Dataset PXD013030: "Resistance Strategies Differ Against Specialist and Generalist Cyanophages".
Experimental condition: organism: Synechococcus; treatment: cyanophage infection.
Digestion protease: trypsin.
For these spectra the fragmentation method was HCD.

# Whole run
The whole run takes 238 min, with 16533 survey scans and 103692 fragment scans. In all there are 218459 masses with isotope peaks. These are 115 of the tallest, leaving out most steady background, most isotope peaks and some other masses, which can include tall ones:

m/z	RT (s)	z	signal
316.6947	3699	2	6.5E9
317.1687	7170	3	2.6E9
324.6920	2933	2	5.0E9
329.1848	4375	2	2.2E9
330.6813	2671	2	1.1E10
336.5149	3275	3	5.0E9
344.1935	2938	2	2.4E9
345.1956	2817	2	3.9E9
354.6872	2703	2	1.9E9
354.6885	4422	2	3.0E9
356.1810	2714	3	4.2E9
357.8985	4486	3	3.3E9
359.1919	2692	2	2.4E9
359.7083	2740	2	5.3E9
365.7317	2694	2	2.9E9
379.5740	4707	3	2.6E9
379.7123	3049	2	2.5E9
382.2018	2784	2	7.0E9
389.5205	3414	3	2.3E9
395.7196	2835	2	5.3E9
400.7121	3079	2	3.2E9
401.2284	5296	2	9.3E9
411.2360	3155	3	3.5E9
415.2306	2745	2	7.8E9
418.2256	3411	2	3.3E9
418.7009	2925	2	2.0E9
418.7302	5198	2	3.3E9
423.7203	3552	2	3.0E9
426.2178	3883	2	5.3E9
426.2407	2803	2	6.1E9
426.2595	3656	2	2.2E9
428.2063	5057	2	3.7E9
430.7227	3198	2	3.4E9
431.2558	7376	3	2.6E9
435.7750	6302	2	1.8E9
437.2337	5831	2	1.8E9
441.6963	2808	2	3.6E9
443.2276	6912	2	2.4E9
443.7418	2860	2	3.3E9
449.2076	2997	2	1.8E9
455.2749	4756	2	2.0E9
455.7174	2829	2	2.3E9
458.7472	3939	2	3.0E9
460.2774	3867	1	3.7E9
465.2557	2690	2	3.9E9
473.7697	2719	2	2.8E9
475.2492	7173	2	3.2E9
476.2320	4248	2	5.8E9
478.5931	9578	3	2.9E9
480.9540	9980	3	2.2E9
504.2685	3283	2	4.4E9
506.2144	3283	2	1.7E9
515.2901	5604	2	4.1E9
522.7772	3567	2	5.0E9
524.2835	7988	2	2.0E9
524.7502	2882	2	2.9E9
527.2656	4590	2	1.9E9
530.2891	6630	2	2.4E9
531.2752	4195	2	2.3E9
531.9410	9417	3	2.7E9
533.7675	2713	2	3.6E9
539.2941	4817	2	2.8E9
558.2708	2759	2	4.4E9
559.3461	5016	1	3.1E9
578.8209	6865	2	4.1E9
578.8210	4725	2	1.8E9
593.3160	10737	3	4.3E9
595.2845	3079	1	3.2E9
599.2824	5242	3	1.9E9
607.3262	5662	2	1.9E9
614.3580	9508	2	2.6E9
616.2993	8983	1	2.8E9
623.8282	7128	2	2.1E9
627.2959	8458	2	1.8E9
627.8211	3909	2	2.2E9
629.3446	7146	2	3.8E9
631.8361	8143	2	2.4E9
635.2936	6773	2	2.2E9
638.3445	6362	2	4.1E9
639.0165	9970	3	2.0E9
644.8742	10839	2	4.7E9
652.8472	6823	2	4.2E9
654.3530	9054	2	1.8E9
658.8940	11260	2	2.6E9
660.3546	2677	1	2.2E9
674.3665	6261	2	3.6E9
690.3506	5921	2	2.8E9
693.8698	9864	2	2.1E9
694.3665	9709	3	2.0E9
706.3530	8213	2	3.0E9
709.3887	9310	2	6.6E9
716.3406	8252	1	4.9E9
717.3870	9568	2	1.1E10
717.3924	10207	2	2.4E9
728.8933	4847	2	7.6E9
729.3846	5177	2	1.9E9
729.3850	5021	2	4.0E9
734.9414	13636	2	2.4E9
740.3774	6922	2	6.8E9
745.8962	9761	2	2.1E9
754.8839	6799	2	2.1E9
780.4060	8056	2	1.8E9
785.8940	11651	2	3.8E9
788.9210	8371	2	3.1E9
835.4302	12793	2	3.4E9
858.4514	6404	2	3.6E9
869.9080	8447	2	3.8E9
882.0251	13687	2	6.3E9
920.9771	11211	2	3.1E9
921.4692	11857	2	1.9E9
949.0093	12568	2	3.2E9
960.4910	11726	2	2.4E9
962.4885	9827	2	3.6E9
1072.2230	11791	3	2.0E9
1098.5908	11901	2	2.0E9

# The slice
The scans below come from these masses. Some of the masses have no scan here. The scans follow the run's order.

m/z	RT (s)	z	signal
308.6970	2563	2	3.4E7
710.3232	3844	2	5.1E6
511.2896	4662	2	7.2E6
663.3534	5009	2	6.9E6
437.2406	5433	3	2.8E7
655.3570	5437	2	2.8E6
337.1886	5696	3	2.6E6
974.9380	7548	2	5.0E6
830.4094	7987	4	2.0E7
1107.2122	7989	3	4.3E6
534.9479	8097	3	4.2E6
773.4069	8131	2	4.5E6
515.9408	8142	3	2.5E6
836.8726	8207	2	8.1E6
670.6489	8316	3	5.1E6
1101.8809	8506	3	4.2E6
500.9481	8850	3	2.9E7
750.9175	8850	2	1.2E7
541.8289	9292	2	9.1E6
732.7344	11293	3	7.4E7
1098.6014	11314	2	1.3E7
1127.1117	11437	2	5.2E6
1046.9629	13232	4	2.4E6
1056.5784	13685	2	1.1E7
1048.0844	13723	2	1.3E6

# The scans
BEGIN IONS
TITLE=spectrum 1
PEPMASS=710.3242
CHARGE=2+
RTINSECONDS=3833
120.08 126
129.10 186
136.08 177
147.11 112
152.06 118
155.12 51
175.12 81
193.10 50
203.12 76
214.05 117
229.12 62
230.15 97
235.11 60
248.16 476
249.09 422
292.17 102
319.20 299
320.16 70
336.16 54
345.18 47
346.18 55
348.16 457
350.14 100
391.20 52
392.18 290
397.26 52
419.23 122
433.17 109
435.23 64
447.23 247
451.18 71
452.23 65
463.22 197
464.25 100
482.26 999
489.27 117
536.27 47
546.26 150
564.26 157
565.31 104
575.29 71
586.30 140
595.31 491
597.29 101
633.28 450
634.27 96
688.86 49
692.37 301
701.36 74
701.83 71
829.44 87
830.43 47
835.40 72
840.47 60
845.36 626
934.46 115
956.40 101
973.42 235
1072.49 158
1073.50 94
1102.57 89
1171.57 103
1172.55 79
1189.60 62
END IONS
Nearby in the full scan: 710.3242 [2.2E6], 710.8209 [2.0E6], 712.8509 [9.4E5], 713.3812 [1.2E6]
Explained peaks: 175.12 y1 | 249.09 b2 | 320.16 a3 | 346.18 M[Oxidation]VV internal | 348.16 b3 | 419.23 a4 | 447.23 b4 | 575.29 b5 | 633.28 y6 | 845.36 y8 | 956.40 y9-NH3 | 973.42 y9 | 1072.49 y10
Sequence: TM[Oxidation]VVQPDPSGGC[Carbamidomethyl]R (secure, 99%)

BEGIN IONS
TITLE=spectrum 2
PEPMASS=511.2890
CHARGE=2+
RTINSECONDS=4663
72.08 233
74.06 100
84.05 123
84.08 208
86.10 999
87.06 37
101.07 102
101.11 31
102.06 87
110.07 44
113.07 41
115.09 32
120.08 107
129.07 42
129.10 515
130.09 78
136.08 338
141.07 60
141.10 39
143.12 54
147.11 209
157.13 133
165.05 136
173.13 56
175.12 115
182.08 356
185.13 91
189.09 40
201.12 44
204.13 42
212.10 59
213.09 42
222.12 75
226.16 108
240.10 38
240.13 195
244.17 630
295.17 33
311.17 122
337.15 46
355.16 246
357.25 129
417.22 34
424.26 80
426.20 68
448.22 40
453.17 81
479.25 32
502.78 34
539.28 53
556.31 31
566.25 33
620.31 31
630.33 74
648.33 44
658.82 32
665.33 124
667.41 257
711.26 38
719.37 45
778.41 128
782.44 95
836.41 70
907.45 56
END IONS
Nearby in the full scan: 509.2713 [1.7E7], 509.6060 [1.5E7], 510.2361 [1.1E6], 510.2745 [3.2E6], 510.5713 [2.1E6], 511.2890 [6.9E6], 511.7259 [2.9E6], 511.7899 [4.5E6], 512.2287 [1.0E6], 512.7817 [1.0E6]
Explained peaks: 72.08 imm(V) | 84.05 a1 | 84.08 imm(K-NH3) | 86.10 imm(L/I) | 87.06 imm(N) | 101.07 imm(Q) | 101.11 imm(K) | 129.10 y1-H2O | 130.09 y1-NH3 | 147.11 y1 | 212.10 PN internal | 213.09 DP internal | 222.12 b2-H2O | 226.16 y2-H2O | 240.13 b2 | 244.17 y2 | 311.17 PNV internal | 337.15 b3-H2O | 355.16 b3 | 357.25 y3 | 424.26 PNVL internal | 426.20 DPNV internal | 502.78 parent-NH3 2+ | 566.25 b5 | 665.33 b6 | 667.41 y6 | 778.41 b7 | 782.44 y7
Sequence: [Gln->pyro-Glu]-QKDPNVLPK (secure, 99%)

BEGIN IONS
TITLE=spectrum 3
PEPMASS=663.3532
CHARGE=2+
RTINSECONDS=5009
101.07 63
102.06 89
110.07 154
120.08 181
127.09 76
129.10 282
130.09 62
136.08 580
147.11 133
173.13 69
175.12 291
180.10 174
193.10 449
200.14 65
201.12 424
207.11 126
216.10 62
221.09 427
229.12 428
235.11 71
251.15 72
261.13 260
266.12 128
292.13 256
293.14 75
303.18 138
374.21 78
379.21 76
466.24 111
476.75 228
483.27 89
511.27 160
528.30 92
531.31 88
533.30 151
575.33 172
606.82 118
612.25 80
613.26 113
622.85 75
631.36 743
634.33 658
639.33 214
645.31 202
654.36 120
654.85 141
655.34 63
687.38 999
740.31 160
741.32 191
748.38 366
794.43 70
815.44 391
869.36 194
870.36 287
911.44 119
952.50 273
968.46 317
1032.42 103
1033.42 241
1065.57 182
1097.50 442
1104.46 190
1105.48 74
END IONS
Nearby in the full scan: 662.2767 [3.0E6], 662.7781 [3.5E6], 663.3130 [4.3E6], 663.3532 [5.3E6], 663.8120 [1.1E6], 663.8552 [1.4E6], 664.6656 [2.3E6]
Explained peaks: 101.07 imm(Q) | 110.07 imm(H) | 175.12 y1 | 216.10 GGT internal | 261.13 b2 | 374.21 b3 | 379.21 IHQ internal | 476.75 y9 2+ | 483.27 a4 | 511.27 b4 | 533.30 y10 2+ | 575.33 b5-CH4SO | 606.82 y11 2+ | 631.36 parent-CH4SO 2+ | 639.33 b5 | 687.38 y7 | 815.44 y8 | 952.50 y9 | 1065.57 y10
Sequence: IM[Oxidation]IHQPLGGTSR (secure, 99%)

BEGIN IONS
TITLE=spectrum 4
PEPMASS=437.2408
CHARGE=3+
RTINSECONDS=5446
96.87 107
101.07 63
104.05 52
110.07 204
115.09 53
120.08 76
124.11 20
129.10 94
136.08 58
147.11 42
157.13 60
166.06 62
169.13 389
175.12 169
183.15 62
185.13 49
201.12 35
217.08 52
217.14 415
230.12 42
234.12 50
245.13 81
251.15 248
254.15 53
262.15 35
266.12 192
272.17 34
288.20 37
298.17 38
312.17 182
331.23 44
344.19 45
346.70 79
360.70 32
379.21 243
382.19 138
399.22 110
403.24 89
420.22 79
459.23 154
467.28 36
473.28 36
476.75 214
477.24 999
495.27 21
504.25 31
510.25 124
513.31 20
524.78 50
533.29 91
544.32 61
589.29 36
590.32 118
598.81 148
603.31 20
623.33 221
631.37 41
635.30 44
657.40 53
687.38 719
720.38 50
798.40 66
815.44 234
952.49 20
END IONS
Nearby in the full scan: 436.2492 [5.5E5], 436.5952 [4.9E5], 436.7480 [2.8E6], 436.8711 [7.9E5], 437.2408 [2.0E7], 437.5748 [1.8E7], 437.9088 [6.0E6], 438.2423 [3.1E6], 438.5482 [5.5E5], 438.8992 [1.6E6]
Relative to scan 3, this peptide measures about 15.99 Da lighter. Shared peaks include that scan's y1, y7, y8, y9, y9 2+ and y10 2+. Shifted by that mass, divided by the ion's charge: that scan's b2 to 245.13, b4 to 495.27, b5 to 623.33, y11 2+ to 598.81.
Explained peaks: 101.07 imm(Q) | 104.05 imm(M) | 110.07 imm(H) | 175.12 y1 | 217.14 a2 | 230.12 y5-H2O 2+ | 245.13 b2 | 251.15 IH internal | 262.15 y2 | 266.12 HQ internal | 312.17 b5 2+ | 344.19 y7 2+ | 360.70 b6 2+ | 379.21 IHQ internal | 382.19 MIH internal | 399.22 y8-H2O 2+ | 420.22 y4 | 459.23 y5-H2O | 467.28 a4 | 476.75 y9 2+ | 477.24 y5 | 495.27 b4 | 510.25 MIHQ internal | 524.78 b10 2+ | 533.29 y10 2+ | 590.32 y6 | 598.81 y11 2+ | 623.33 b5 | 687.38 y7 | 720.38 b6 | 798.40 y8-NH3 | 815.44 y8 | 952.49 y9
Sequence: IMIHQPLGGTSR (secure, 99%)

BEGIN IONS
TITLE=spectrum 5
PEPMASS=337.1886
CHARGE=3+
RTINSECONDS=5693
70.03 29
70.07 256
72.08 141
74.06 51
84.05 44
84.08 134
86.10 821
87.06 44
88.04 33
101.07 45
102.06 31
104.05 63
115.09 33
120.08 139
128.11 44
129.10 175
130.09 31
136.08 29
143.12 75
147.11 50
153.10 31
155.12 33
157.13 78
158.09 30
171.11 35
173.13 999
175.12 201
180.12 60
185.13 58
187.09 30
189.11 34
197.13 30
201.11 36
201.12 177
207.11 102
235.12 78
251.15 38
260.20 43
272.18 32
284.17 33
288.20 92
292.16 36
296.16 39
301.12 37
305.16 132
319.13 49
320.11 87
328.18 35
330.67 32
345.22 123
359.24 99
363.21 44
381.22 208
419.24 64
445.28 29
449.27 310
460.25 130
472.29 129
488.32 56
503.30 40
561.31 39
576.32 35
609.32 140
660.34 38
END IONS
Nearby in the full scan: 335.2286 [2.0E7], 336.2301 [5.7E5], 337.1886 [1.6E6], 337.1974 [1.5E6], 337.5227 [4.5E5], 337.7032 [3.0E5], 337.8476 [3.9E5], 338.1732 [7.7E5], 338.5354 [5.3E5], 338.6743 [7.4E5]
Explained peaks: 70.07 imm(P) | 72.08 imm(V) | 74.06 y1 2+ | 84.08 imm(K-NH3) | 86.10 imm(L/I) | 104.05 imm(M) | 129.10 y1-H2O | 130.09 y1-NH3 | 147.11 y1 | 173.13 a2 | 197.13 VP internal | 201.12 b2 | 235.12 PH internal | 305.16 y5 2+ | 363.21 y3-H2O | 381.22 y3 | 609.32 y5
Sequence: SITVPMPHK (secure, 99%)

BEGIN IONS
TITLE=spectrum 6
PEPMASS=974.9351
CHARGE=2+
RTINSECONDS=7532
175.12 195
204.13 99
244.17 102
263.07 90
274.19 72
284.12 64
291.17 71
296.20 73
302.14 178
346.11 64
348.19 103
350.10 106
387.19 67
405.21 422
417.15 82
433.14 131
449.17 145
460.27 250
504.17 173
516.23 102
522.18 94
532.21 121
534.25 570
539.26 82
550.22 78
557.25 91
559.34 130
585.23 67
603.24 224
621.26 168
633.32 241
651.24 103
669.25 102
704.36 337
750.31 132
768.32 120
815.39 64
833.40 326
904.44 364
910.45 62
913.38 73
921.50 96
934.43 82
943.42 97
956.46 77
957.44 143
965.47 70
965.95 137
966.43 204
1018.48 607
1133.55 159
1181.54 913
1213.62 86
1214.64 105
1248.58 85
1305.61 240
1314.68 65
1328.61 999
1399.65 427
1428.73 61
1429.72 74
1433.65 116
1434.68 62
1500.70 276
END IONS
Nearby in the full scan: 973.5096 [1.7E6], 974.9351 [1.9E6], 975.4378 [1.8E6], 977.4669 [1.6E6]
Explained peaks: 204.13 y2 | 263.07 DM[Oxidation] internal | 284.12 b3-H2O | 291.17 y3 | 302.14 b3 | 348.19 y4 | 350.10 SDM[Oxidation] internal | 405.21 y5 | 449.17 b4 | 532.21 b5-H2O | 534.25 y6 | 550.22 b5 | 557.25 b6-CH4SO | 603.24 b6-H2O | 621.26 b6 | 633.32 y7 | 704.36 y8 | 750.31 b7-H2O | 768.32 b7 | 815.39 y9-H2O | 833.40 y9 | 904.44 y10 | 913.38 b8-H2O | 1018.48 y11 | 1181.54 y12 | 1328.61 y13 | 1399.65 y14 | 1500.70 y15
Sequence: VSDM[Oxidation]TAFYNAEAVEGGSGK (secure, 99%)

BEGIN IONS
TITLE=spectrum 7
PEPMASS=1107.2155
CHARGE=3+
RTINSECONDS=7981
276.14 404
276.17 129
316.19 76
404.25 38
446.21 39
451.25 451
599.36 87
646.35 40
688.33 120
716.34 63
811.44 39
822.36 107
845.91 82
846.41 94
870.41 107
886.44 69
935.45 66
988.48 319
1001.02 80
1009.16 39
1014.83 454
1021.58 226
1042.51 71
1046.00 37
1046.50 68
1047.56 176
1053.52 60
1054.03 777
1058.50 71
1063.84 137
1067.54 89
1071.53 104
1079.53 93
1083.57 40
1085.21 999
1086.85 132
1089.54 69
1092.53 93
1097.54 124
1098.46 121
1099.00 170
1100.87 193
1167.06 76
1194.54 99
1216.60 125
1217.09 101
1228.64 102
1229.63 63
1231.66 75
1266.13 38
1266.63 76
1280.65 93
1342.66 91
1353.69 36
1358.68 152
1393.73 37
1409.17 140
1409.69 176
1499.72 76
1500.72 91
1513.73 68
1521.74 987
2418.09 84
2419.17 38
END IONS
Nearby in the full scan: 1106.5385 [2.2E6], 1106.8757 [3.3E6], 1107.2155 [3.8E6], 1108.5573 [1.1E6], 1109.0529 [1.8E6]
Explained peaks: 276.14 b2 | 276.17 y2 | 451.25 y8 2+ | 845.91 y16 2+ | 846.41 y16 2+ isotope | 886.44 b8 | 988.48 y19 2+ | 1014.83 y29 3+ | 1046.00 y20 2+ | 1046.50 y20 2+ isotope | 1063.84 y30 3+ | 1085.21 parent-CH4SO 3+ | 1100.87 parent-NH3 3+ | 1167.06 y22 2+ | 1216.60 y23 2+ | 1266.13 y24 2+ | 1266.63 y24 2+ isotope | 1342.66 b12 | 1358.68 y26 2+ | 1409.17 y27 2+ | 1521.74 b29 2+
Sequence: KM[Oxidation]PQTGQVVLEDGVEVGC[Carbamidomethyl]GSTIDRPSVGETR picked at isotope +2 (probable, 90%)

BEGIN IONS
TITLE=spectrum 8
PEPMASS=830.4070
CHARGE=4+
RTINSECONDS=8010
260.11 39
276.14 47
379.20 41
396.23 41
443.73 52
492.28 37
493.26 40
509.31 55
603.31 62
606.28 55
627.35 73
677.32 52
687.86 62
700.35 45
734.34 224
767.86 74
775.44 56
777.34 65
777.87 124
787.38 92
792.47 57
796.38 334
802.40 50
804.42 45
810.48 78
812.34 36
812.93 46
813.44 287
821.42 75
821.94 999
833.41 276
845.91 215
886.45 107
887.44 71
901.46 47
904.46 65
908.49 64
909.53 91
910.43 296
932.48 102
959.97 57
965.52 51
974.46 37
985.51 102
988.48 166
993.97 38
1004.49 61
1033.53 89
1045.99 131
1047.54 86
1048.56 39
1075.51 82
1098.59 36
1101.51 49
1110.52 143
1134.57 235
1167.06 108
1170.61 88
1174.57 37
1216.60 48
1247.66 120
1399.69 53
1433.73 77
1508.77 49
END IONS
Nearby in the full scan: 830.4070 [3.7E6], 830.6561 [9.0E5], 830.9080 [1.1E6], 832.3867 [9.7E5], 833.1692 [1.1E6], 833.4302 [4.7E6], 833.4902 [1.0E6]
Explained peaks: 276.14 b2 | 443.73 b8 2+ | 493.26 b9 2+ | 687.86 y13 2+ | 700.35 b13 2+ | 767.86 y14 2+ | 787.38 b7 | 796.38 y15 2+ | 845.91 y16 2+ | 886.45 b8 | 910.43 y17 2+ | 959.97 y18 2+ | 985.51 b9 | 988.48 y19 2+ | 1045.99 y20 2+ | 1098.59 b10 | 1101.51 y21-H2O 2+ | 1110.52 y21 2+ | 1167.06 y22 2+ | 1216.60 y23 2+ | 1399.69 b13
Sequence: KM[Oxidation]PQTGQVVLEDGVEVGC[Carbamidomethyl]GSTIDRPSVGETR picked at isotope +1 (probable, 90%)

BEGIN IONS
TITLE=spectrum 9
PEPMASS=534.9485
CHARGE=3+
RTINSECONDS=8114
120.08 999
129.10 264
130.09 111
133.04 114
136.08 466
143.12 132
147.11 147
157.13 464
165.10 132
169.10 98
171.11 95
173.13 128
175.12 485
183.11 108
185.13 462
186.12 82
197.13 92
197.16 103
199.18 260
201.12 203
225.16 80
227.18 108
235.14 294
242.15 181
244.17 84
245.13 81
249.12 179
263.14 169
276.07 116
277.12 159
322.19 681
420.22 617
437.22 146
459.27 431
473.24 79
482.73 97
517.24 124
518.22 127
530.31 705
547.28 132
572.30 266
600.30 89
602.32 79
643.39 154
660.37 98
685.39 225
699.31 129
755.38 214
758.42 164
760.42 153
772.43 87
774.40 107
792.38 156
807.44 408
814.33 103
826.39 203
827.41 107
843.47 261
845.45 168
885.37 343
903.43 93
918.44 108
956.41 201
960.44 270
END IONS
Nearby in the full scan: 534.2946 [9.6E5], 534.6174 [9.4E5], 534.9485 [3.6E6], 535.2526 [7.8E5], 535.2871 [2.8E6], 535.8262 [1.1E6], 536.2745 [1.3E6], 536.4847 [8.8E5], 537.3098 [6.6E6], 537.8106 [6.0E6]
Explained peaks: 133.04 imm(C(cam)) | 175.12 y1 | 242.15 LAG internal | 459.27 y4 | 473.24 b4 | 530.31 y5 | 572.30 b5 | 643.39 y6 | 685.39 b6 | 758.42 y7 | 827.41 b7-H2O | 918.44 y8 | 960.44 b8
Sequence: ATK[Carbamidomethyl]DVIC[Carbamidomethyl]DLAGQVR (outside chance, 35%); else [Carbamidomethyl]-ATKDVIC[Carbamidomethyl]DLAGQVR (outside chance, 25%); else ATKD[Carbamidomethyl]VIC[Carbamidomethyl]DLAGQVR (outside chance, 10%); else anything else (outside chance, 30%)

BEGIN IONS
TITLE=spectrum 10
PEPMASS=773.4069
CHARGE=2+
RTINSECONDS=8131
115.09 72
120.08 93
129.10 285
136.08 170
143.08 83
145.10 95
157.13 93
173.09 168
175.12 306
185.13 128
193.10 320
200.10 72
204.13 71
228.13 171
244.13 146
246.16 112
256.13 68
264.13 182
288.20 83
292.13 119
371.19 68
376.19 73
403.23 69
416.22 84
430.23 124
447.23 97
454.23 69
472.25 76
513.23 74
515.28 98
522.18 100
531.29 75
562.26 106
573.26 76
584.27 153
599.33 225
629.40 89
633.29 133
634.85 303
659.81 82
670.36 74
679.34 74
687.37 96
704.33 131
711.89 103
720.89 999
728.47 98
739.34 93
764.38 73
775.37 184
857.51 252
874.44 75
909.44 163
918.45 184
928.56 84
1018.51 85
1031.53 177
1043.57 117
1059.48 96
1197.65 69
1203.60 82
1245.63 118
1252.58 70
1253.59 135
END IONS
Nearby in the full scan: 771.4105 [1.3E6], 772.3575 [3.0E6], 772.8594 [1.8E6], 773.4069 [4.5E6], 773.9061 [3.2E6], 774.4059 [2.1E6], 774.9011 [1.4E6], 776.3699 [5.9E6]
Explained peaks: 145.10 a2 | 173.09 b2 | 175.12 y1 | 416.22 b4 | 515.28 b5 | 687.37 y12 2+ | 918.45 y8 | 1031.53 y9 | 1245.63 y11
Sequence: ATKDVIC[Carbamidomethyl]DLAGQVR (probable, 90%)

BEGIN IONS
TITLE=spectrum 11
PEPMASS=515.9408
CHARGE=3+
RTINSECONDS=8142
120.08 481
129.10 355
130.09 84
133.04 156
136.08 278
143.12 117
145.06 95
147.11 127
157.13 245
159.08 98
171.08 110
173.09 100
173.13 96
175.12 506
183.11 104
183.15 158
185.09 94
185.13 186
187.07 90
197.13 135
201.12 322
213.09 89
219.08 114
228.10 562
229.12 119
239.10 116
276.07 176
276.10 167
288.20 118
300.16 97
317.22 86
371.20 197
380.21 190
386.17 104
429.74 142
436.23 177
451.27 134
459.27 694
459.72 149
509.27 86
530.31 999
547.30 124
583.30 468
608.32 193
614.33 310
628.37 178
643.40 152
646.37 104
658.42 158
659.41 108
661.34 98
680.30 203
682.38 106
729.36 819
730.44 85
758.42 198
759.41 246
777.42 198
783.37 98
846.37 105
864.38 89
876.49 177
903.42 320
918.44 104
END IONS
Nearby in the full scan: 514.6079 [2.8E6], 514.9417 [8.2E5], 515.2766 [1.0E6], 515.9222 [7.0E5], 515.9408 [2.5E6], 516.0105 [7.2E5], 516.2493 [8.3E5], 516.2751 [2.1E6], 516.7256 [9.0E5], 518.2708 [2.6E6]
Same neutral mass as scan 10, at another charge and at about the same time. Shared peaks include that scan's b2, y1 and y8.
Explained peaks: 133.04 imm(C(cam)) | 173.09 b2 | 175.12 y1 | 300.16 DLA internal | 371.20 y7-NH3 2+ | 459.27 y4 | 530.31 y5 | 628.37 b6 | 643.40 y6 | 758.42 y7 | 903.42 b8 | 918.44 y8
Sequence: ATKDVIC[Carbamidomethyl]DLAGQVR (secure, 99%)

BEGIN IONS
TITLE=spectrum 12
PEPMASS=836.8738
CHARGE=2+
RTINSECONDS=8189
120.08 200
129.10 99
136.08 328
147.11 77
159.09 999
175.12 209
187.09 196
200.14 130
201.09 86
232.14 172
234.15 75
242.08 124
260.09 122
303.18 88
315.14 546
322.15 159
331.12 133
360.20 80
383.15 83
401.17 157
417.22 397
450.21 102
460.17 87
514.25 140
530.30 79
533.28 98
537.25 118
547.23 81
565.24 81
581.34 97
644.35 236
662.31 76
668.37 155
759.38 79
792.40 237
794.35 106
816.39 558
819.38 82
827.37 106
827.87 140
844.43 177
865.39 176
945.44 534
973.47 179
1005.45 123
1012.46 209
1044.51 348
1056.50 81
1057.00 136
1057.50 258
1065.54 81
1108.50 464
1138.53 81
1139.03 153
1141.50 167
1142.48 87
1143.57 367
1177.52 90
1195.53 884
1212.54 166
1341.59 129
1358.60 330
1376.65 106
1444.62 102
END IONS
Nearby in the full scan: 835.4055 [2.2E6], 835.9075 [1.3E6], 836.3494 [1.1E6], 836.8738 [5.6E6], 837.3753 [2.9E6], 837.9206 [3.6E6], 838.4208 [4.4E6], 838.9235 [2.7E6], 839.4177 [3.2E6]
Explained peaks: 136.08 imm(Y) | 159.09 imm(W) | 175.12 y1 | 232.14 y2 | 315.14 b3 | 360.20 y3 | 417.22 y4 | 530.30 y5 | 547.23 b5-H2O | 565.24 b5 | 644.35 y6 | 759.38 y7 | 816.39 y8 | 827.87 parent-H2O 2+ | 945.44 y9 | 1108.50 y10 | 1177.52 y11-H2O | 1195.53 y11 | 1358.60 y12
Sequence: GAWYSYEGDNIGQGR (secure, 99%)

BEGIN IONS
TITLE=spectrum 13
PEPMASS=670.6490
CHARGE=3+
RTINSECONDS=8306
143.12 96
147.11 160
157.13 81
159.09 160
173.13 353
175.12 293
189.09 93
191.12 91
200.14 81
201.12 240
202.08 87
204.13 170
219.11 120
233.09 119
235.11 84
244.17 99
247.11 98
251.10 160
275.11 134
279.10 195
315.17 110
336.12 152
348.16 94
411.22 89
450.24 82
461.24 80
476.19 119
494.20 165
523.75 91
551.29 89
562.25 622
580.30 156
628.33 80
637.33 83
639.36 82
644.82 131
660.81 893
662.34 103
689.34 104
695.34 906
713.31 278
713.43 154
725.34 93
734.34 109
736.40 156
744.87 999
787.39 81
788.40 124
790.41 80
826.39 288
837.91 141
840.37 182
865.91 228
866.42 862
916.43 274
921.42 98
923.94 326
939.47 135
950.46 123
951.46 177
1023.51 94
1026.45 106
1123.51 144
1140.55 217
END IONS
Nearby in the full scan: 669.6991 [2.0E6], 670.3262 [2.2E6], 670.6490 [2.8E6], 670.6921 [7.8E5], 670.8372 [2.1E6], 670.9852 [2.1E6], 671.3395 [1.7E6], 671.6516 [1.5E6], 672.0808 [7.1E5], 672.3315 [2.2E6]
Explained peaks: 159.09 imm(W) | 175.12 y1 | 251.10 a2 | 279.10 b2 | 336.12 b3 | 523.75 y9 2+ | 580.30 y10 2+ | 644.82 y11 2+ | 695.34 y12 2+ | 744.87 y13 2+ | 837.91 y14 2+ | 866.42 y15 2+ | 923.94 y16 2+
Sequence: YDGWVTELGESQDAQRR (secure, 99%)

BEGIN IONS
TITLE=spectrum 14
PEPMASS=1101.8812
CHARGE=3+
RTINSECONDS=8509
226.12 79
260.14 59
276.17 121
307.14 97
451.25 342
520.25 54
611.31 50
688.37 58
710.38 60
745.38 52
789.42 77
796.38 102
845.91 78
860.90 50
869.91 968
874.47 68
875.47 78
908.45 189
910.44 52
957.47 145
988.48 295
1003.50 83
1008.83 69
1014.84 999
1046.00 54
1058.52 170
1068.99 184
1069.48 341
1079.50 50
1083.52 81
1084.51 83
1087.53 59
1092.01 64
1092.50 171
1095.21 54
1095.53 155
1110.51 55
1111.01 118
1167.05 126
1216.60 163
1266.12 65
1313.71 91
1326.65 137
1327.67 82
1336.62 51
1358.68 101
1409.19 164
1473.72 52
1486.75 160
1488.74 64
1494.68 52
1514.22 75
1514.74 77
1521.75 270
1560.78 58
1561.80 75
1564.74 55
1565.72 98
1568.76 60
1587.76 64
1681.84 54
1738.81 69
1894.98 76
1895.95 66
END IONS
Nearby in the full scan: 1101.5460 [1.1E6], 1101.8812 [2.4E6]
Explained peaks: 260.14 b2 | 276.17 y2 | 451.25 y8 2+ | 611.31 PQTGQV internal | 745.38 y7 | 796.38 y15 2+ | 845.91 y16 2+ | 910.44 y17 2+ | 988.48 y19 2+ | 1014.84 y29 3+ | 1046.00 y20 2+ | 1058.52 y30 3+ | 1095.21 parent-H2O 3+ | 1095.53 parent-NH3 3+ | 1110.51 y21 2+ | 1111.01 y21 2+ isotope | 1167.05 y22 2+ | 1216.60 y23 2+ | 1266.12 y24 2+ | 1358.68 y26 2+ | 1409.19 y27 2+ | 1521.75 y29 2+
Sequence: KMPQTGQVVLEDGVEVGC[Carbamidomethyl]GSTIDRPSVGETR picked at isotope +2 (probable, 95%)

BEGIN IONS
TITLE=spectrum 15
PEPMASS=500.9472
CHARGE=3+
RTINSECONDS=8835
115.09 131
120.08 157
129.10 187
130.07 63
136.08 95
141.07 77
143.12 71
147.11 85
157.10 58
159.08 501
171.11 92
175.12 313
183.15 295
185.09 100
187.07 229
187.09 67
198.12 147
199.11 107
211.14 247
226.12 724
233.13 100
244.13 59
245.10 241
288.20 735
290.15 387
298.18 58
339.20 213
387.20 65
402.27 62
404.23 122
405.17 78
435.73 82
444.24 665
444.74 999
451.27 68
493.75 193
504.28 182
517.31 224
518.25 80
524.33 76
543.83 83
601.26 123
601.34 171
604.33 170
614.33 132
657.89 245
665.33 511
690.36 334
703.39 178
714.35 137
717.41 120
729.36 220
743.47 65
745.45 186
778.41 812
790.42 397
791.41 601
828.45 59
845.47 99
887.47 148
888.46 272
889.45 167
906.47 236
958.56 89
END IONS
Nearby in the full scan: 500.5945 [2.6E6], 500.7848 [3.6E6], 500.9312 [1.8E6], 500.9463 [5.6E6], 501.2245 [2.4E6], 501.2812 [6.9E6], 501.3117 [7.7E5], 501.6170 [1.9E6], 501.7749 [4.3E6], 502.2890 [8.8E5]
Explained peaks: 129.10 y1-H2O | 147.11 y1 | 159.08 a2 | 187.07 b2 | 402.27 y4 | 543.83 y10 2+ | 601.34 y11 2+ | 604.33 y6 | 657.89 y12 2+ | 717.41 y7 | 828.45 y8-NH3 | 845.47 y8 | 958.56 y9
Sequence: DALDKLQLSDAALK (secure, 99%)
Likely co-fragmented peptide: LPSWLTQR, charge 2, m/z 500.78; its peaks: 175.12 y1 | 211.14 b2 | 298.18 b3 | 404.23 y3 | 517.31 y4 | 703.39 y5 | 790.42 y6 | 887.47 y7

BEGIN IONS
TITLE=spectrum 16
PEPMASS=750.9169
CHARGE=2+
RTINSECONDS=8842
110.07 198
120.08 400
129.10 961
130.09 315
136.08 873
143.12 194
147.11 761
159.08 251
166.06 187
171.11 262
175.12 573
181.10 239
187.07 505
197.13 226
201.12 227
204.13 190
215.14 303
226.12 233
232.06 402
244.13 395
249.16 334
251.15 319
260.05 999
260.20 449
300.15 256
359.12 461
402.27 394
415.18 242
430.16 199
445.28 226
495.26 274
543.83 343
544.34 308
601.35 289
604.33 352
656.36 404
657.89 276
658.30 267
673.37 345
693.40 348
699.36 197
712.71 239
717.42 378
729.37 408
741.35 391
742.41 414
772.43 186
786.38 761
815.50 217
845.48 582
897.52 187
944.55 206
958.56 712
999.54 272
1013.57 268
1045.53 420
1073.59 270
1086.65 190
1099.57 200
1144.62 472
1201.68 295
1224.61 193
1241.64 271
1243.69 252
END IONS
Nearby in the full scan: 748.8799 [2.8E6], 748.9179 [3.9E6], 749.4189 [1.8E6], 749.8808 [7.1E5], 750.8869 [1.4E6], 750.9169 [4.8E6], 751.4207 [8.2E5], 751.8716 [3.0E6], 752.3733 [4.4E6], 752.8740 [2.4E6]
Same neutral mass as scan 15, at another charge and at about the same time. Recurring here: that scan's y4, y6, y7, y8, y9, y10 2+, y11 2+ and y12 2+.
Explained peaks: 129.10 y1-H2O | 130.09 y1-NH3 | 147.11 y1 | 159.08 a2 | 187.07 b2 | 260.20 y2 | 300.15 b3 | 402.27 y4 | 415.18 b4 | 543.83 y10 2+ | 601.35 y11 2+ | 604.33 y6 | 656.36 b6 | 657.89 y12 2+ | 693.40 y13 2+ | 717.42 y7 | 742.41 parent-NH3 2+ | 845.48 y8 | 958.56 y9 | 1086.65 y10 | 1099.57 b10 | 1201.68 y11 | 1224.61 b12-NH3 | 1241.64 b12
Sequence: DALDKLQLSDAALK (secure, 99%)

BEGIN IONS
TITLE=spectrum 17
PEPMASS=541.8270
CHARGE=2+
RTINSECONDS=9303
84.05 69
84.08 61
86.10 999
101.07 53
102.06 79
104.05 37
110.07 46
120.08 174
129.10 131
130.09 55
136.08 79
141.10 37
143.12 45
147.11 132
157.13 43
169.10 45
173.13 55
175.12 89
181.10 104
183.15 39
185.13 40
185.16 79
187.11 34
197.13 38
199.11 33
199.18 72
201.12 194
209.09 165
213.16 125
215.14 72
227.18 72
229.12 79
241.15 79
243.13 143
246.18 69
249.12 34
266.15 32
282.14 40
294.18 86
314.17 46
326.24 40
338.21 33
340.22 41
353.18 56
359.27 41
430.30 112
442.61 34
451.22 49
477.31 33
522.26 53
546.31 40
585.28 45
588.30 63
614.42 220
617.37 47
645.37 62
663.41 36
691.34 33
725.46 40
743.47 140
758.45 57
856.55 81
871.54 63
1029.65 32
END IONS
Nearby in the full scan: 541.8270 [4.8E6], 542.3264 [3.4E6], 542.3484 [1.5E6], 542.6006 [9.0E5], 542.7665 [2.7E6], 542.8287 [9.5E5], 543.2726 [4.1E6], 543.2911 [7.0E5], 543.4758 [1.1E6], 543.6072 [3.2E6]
Explained peaks: none
Sequence: no peptide assigned

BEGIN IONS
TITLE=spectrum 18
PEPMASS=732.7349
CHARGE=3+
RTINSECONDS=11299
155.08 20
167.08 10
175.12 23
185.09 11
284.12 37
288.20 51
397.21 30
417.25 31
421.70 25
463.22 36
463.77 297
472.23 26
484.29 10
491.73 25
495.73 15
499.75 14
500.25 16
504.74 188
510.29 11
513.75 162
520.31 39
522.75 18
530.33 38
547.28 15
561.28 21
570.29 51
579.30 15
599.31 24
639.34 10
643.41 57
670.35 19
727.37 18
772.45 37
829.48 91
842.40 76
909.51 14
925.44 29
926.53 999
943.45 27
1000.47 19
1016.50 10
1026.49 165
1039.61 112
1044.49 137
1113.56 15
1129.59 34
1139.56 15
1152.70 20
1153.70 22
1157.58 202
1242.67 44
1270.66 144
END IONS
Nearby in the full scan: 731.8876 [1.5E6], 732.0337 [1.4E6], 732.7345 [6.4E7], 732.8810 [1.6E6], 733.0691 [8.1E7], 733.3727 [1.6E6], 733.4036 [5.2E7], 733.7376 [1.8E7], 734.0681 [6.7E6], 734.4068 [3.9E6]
Explained peaks: 155.08 PG internal | 175.12 y1 | 284.12 PGE internal | 288.20 y2 | 397.21 LPGE internal | 417.25 y3 | 421.70 b8 2+ | 463.22 b9-H2O 2+ | 463.77 y8 2+ | 472.23 b9 2+ | 484.29 b4 | 500.25 RVED internal | 510.29 PGELI internal | 513.75 b10-H2O 2+ | 520.31 y9 2+ | 522.75 b10 2+ | 530.33 y4 | 570.29 b11-H2O 2+ | 579.30 b11 2+ | 599.31 b5 | 639.34 PGELIE internal | 643.41 y5 | 670.35 b6 | 727.37 b7 | 772.45 y6 | 829.48 y7 | 842.40 b8 | 925.44 b9-H2O | 926.53 y8 | 943.45 b9 | 1016.50 a10 | 1026.49 b10-H2O | 1039.61 y9 | 1044.49 b10 | 1129.59 a11 | 1139.56 b11-H2O | 1152.70 y10 | 1153.70 y10 isotope | 1157.58 b11 | 1242.67 a12 | 1270.66 b12
Sequence: VRVEDAGDTTLLPGELIELR (secure, 99%)

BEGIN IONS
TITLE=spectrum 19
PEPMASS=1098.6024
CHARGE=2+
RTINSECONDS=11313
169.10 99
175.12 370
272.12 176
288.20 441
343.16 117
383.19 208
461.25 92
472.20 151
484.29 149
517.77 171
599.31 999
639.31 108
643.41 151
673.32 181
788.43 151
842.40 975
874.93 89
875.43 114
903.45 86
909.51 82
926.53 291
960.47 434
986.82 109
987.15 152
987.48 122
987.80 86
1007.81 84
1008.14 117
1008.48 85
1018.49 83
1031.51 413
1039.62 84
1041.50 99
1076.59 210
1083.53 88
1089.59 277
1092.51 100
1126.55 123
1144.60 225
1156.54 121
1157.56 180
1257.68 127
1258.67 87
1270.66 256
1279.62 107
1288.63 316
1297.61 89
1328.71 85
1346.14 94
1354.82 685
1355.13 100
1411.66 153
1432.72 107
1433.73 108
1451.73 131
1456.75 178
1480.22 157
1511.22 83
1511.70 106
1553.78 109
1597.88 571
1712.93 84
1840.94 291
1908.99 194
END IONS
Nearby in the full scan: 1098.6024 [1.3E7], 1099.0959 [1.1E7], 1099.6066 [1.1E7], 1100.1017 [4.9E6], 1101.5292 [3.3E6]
Same neutral mass as scan 18, in a different charge state and at about the same time. Recurring here: scan 18's b5, b8, b12, y1, y2, y5, y8 and y9.
Explained peaks: 175.12 y1 | 288.20 y2 | 484.29 b4 | 599.31 b5 | 643.41 y5 | 842.40 b8 | 909.51 y8-NH3 | 926.53 y8 | 1039.62 y9 | 1089.59 parent-H2O 2+ | 1270.66 b12 | 1553.78 b15 | 1597.88 y15 | 1908.99 b18
Sequence: VRVEDAGDTTLLPGELIELR (probable, 90%)

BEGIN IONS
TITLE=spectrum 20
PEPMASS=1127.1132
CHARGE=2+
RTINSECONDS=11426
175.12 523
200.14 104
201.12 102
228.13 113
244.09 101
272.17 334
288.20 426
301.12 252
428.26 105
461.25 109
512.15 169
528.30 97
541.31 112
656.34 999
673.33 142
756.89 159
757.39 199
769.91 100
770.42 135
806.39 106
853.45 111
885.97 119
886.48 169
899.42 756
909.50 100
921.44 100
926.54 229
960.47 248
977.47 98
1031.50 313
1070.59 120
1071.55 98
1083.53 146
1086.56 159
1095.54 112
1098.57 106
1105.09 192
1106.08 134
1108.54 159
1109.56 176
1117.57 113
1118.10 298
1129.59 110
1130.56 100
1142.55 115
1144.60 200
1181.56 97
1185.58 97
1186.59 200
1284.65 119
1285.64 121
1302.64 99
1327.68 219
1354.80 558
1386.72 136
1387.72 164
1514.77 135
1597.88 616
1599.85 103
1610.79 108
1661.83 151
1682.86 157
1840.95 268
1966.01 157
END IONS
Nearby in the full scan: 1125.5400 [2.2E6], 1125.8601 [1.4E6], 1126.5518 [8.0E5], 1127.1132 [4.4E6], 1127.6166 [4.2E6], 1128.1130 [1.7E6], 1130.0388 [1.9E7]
Explained peaks: 175.12 y1 | 244.09 DAG internal | 288.20 y2 | 541.31 b4 | 656.34 b5 | 853.45 b16-H2O 2+ | 899.42 b8 | 909.50 y8-NH3 | 926.54 y8 | 1118.10 parent-H2O 2+ | 1327.68 b12 | 1354.80 y12 | 1597.88 y15 | 1966.01 b18
Sequence: [Carbamidomethyl]-VRVEDAGDTTLLPGELIELR (outside chance, 25%); else VRVE[Carbamidomethyl]DAGDTTLLPGELIELR (outside chance, 5%); else anything else (favoured, 70%)

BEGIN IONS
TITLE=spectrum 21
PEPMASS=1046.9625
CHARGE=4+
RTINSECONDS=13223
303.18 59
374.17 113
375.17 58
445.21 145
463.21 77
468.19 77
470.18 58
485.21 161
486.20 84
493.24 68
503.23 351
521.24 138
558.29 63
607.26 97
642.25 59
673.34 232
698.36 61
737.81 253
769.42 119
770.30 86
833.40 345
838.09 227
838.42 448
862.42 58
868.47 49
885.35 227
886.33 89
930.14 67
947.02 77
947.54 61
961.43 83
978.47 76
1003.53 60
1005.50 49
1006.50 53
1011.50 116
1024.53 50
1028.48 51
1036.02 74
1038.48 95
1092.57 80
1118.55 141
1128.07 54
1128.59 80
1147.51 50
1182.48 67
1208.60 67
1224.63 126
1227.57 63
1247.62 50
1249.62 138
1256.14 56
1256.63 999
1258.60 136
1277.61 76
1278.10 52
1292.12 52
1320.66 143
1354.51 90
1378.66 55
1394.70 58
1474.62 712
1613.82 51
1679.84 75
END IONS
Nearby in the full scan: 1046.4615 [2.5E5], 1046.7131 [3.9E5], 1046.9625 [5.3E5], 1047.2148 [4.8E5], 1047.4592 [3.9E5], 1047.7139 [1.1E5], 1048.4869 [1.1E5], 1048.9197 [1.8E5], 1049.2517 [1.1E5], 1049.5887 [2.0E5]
Explained peaks: 303.18 y3 | 374.17 PFE internal | 445.21 PFEA internal | 463.21 y4 | 558.29 PFEAI internal | 607.26 b5 | 642.25 PDDWQ internal | 673.34 y6 | 737.81 y12 2+ | 885.35 b7 | 961.43 y8 | 1147.51 y9 | 1182.48 b10 | 1354.51 b12 | 1474.62 y12
Sequence: VC[Carbamidomethyl]SM[Oxidation]IYDPAEGDPDSGIVAGTPFEAIPDDWQC[Carbamidomethyl]PIC[Carbamidomethyl]GAR picked at isotope +2 (probable, 90%)

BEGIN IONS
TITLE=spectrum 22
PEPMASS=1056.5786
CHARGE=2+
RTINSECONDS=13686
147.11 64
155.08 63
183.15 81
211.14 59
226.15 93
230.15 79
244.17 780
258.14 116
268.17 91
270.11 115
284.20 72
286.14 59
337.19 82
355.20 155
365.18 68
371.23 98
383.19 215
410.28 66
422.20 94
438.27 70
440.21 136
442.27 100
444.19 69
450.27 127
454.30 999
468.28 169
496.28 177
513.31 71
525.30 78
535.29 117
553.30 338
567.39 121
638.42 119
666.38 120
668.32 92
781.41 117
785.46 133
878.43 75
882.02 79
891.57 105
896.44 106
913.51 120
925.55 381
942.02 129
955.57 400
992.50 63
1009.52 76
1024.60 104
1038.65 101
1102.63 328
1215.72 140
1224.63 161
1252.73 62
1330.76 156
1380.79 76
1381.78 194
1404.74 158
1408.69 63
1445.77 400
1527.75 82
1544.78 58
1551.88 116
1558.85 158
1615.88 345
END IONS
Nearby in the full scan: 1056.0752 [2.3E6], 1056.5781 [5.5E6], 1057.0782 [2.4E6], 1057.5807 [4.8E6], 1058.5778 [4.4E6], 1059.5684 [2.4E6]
Explained peaks: 147.11 y1 | 155.08 GP internal | 183.15 PL-CO internal | 211.14 PL internal | 226.15 y2-H2O | 244.17 y2 | 258.14 a3 | 268.17 GPL internal | 270.11 DGP internal | 284.20 LGL internal | 286.14 b3 | 355.20 a4 | 365.18 b4-H2O | 383.19 b4 | 454.30 y4 | 468.28 a5 | 496.28 b5 | 525.30 a6 | 535.29 b6-H2O | 553.30 b6 | 567.39 y5 | 638.42 y6 | 666.38 b7 | 781.41 b8 | 785.46 y7 | 878.43 b9-H2O | 891.57 y9-CH4SO | 896.44 b9 | 913.51 y17 2+ | 942.02 y18 2+ | 955.57 y9 | 1009.52 b10 | 1102.63 y10 | 1215.72 y11 | 1330.76 y12 | 1381.78 y13-CH4SO | 1445.77 y13 | 1544.78 b15 | 1551.88 y15-CH4SO | 1558.85 y14 | 1615.88 y15
Sequence: IDGPLGLDDLFGLM[Oxidation]ALPLPK picked at isotope +1 (secure, 99%)

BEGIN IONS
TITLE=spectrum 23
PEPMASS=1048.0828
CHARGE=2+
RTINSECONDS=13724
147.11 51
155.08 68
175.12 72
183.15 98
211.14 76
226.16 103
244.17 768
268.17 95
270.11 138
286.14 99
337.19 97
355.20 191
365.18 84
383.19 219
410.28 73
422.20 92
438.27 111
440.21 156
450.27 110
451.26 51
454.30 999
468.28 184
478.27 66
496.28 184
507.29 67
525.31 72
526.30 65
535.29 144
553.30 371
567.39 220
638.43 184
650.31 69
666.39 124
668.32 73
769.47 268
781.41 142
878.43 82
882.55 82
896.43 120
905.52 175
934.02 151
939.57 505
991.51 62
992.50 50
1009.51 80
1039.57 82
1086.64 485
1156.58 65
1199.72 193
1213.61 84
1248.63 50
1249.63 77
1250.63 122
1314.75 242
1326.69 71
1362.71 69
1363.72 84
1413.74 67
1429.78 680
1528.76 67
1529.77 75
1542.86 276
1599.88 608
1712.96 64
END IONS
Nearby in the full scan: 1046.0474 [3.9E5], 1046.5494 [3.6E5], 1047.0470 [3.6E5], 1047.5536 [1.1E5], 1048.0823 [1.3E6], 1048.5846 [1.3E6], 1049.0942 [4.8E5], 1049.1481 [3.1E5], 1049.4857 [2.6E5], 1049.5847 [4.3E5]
Explained peaks: 147.11 y1 | 155.08 GP internal | 183.15 PL-CO internal | 211.14 PL internal | 226.16 y2-H2O | 244.17 y2 | 268.17 GPL internal | 270.11 DGP internal | 286.14 b3 | 355.20 a4 | 365.18 b4-H2O | 383.19 b4 | 454.30 y4 | 468.28 a5 | 478.27 b5-H2O | 496.28 b5 | 525.31 a6 | 535.29 b6-H2O | 553.30 b6 | 567.39 y5 | 638.43 y6 | 666.39 b7 | 769.47 y7 | 781.41 b8 | 878.43 b9-H2O | 882.55 y8 | 896.43 b9 | 905.52 y17 2+ | 934.02 y18 2+ | 939.57 y9 | 991.51 b10-H2O | 1009.51 b10 | 1039.57 parent-NH3 2+ | 1086.64 y10 | 1156.58 b11 | 1199.72 y11 | 1213.61 b12 | 1314.75 y12 | 1326.69 b13 | 1429.78 y13 | 1528.76 b15 | 1529.77 b15 isotope | 1542.86 y14 | 1599.88 y15 | 1712.96 y16
Sequence: IDGPLGLDDLFGLMALPLPK (secure, 99%)

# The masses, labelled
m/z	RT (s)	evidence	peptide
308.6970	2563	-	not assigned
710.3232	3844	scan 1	TM[Oxidation]VVQPDPSGGC[Carbamidomethyl]R
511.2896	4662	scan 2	[Gln->pyro-Glu]-QKDPNVLPK
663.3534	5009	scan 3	IM[Oxidation]IHQPLGGTSR
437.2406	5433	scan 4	IMIHQPLGGTSR
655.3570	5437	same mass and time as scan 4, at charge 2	IMIHQPLGGTSR
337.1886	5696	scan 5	SITVPMPHK
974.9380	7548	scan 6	VSDM[Oxidation]TAFYNAEAVEGGSGK
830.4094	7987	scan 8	KM[Oxidation]PQTGQVVLEDGVEVGC[Carbamidomethyl]GSTIDRPSVGETR picked at isotope +1
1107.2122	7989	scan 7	KM[Oxidation]PQTGQVVLEDGVEVGC[Carbamidomethyl]GSTIDRPSVGETR picked at isotope +2
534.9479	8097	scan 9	ATK[Carbamidomethyl]DVIC[Carbamidomethyl]DLAGQVR (only a guess)
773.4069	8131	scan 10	ATKDVIC[Carbamidomethyl]DLAGQVR
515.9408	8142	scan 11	ATKDVIC[Carbamidomethyl]DLAGQVR
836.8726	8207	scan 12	GAWYSYEGDNIGQGR
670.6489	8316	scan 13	YDGWVTELGESQDAQRR
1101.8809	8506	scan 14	KMPQTGQVVLEDGVEVGC[Carbamidomethyl]GSTIDRPSVGETR picked at isotope +2
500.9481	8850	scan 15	DALDKLQLSDAALK
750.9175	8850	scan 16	DALDKLQLSDAALK
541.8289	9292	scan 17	not assigned
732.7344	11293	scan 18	VRVEDAGDTTLLPGELIELR
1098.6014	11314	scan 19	VRVEDAGDTTLLPGELIELR
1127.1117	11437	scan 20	[Carbamidomethyl]-VRVEDAGDTTLLPGELIELR (only a guess)
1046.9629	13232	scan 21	VC[Carbamidomethyl]SM[Oxidation]IYDPAEGDPDSGIVAGTPFEAIPDDWQC[Carbamidomethyl]PIC[Carbamidomethyl]GAR picked at isotope +2
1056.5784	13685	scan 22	IDGPLGLDDLFGLM[Oxidation]ALPLPK picked at isotope +1
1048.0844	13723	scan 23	IDGPLGLDDLFGLMALPLPK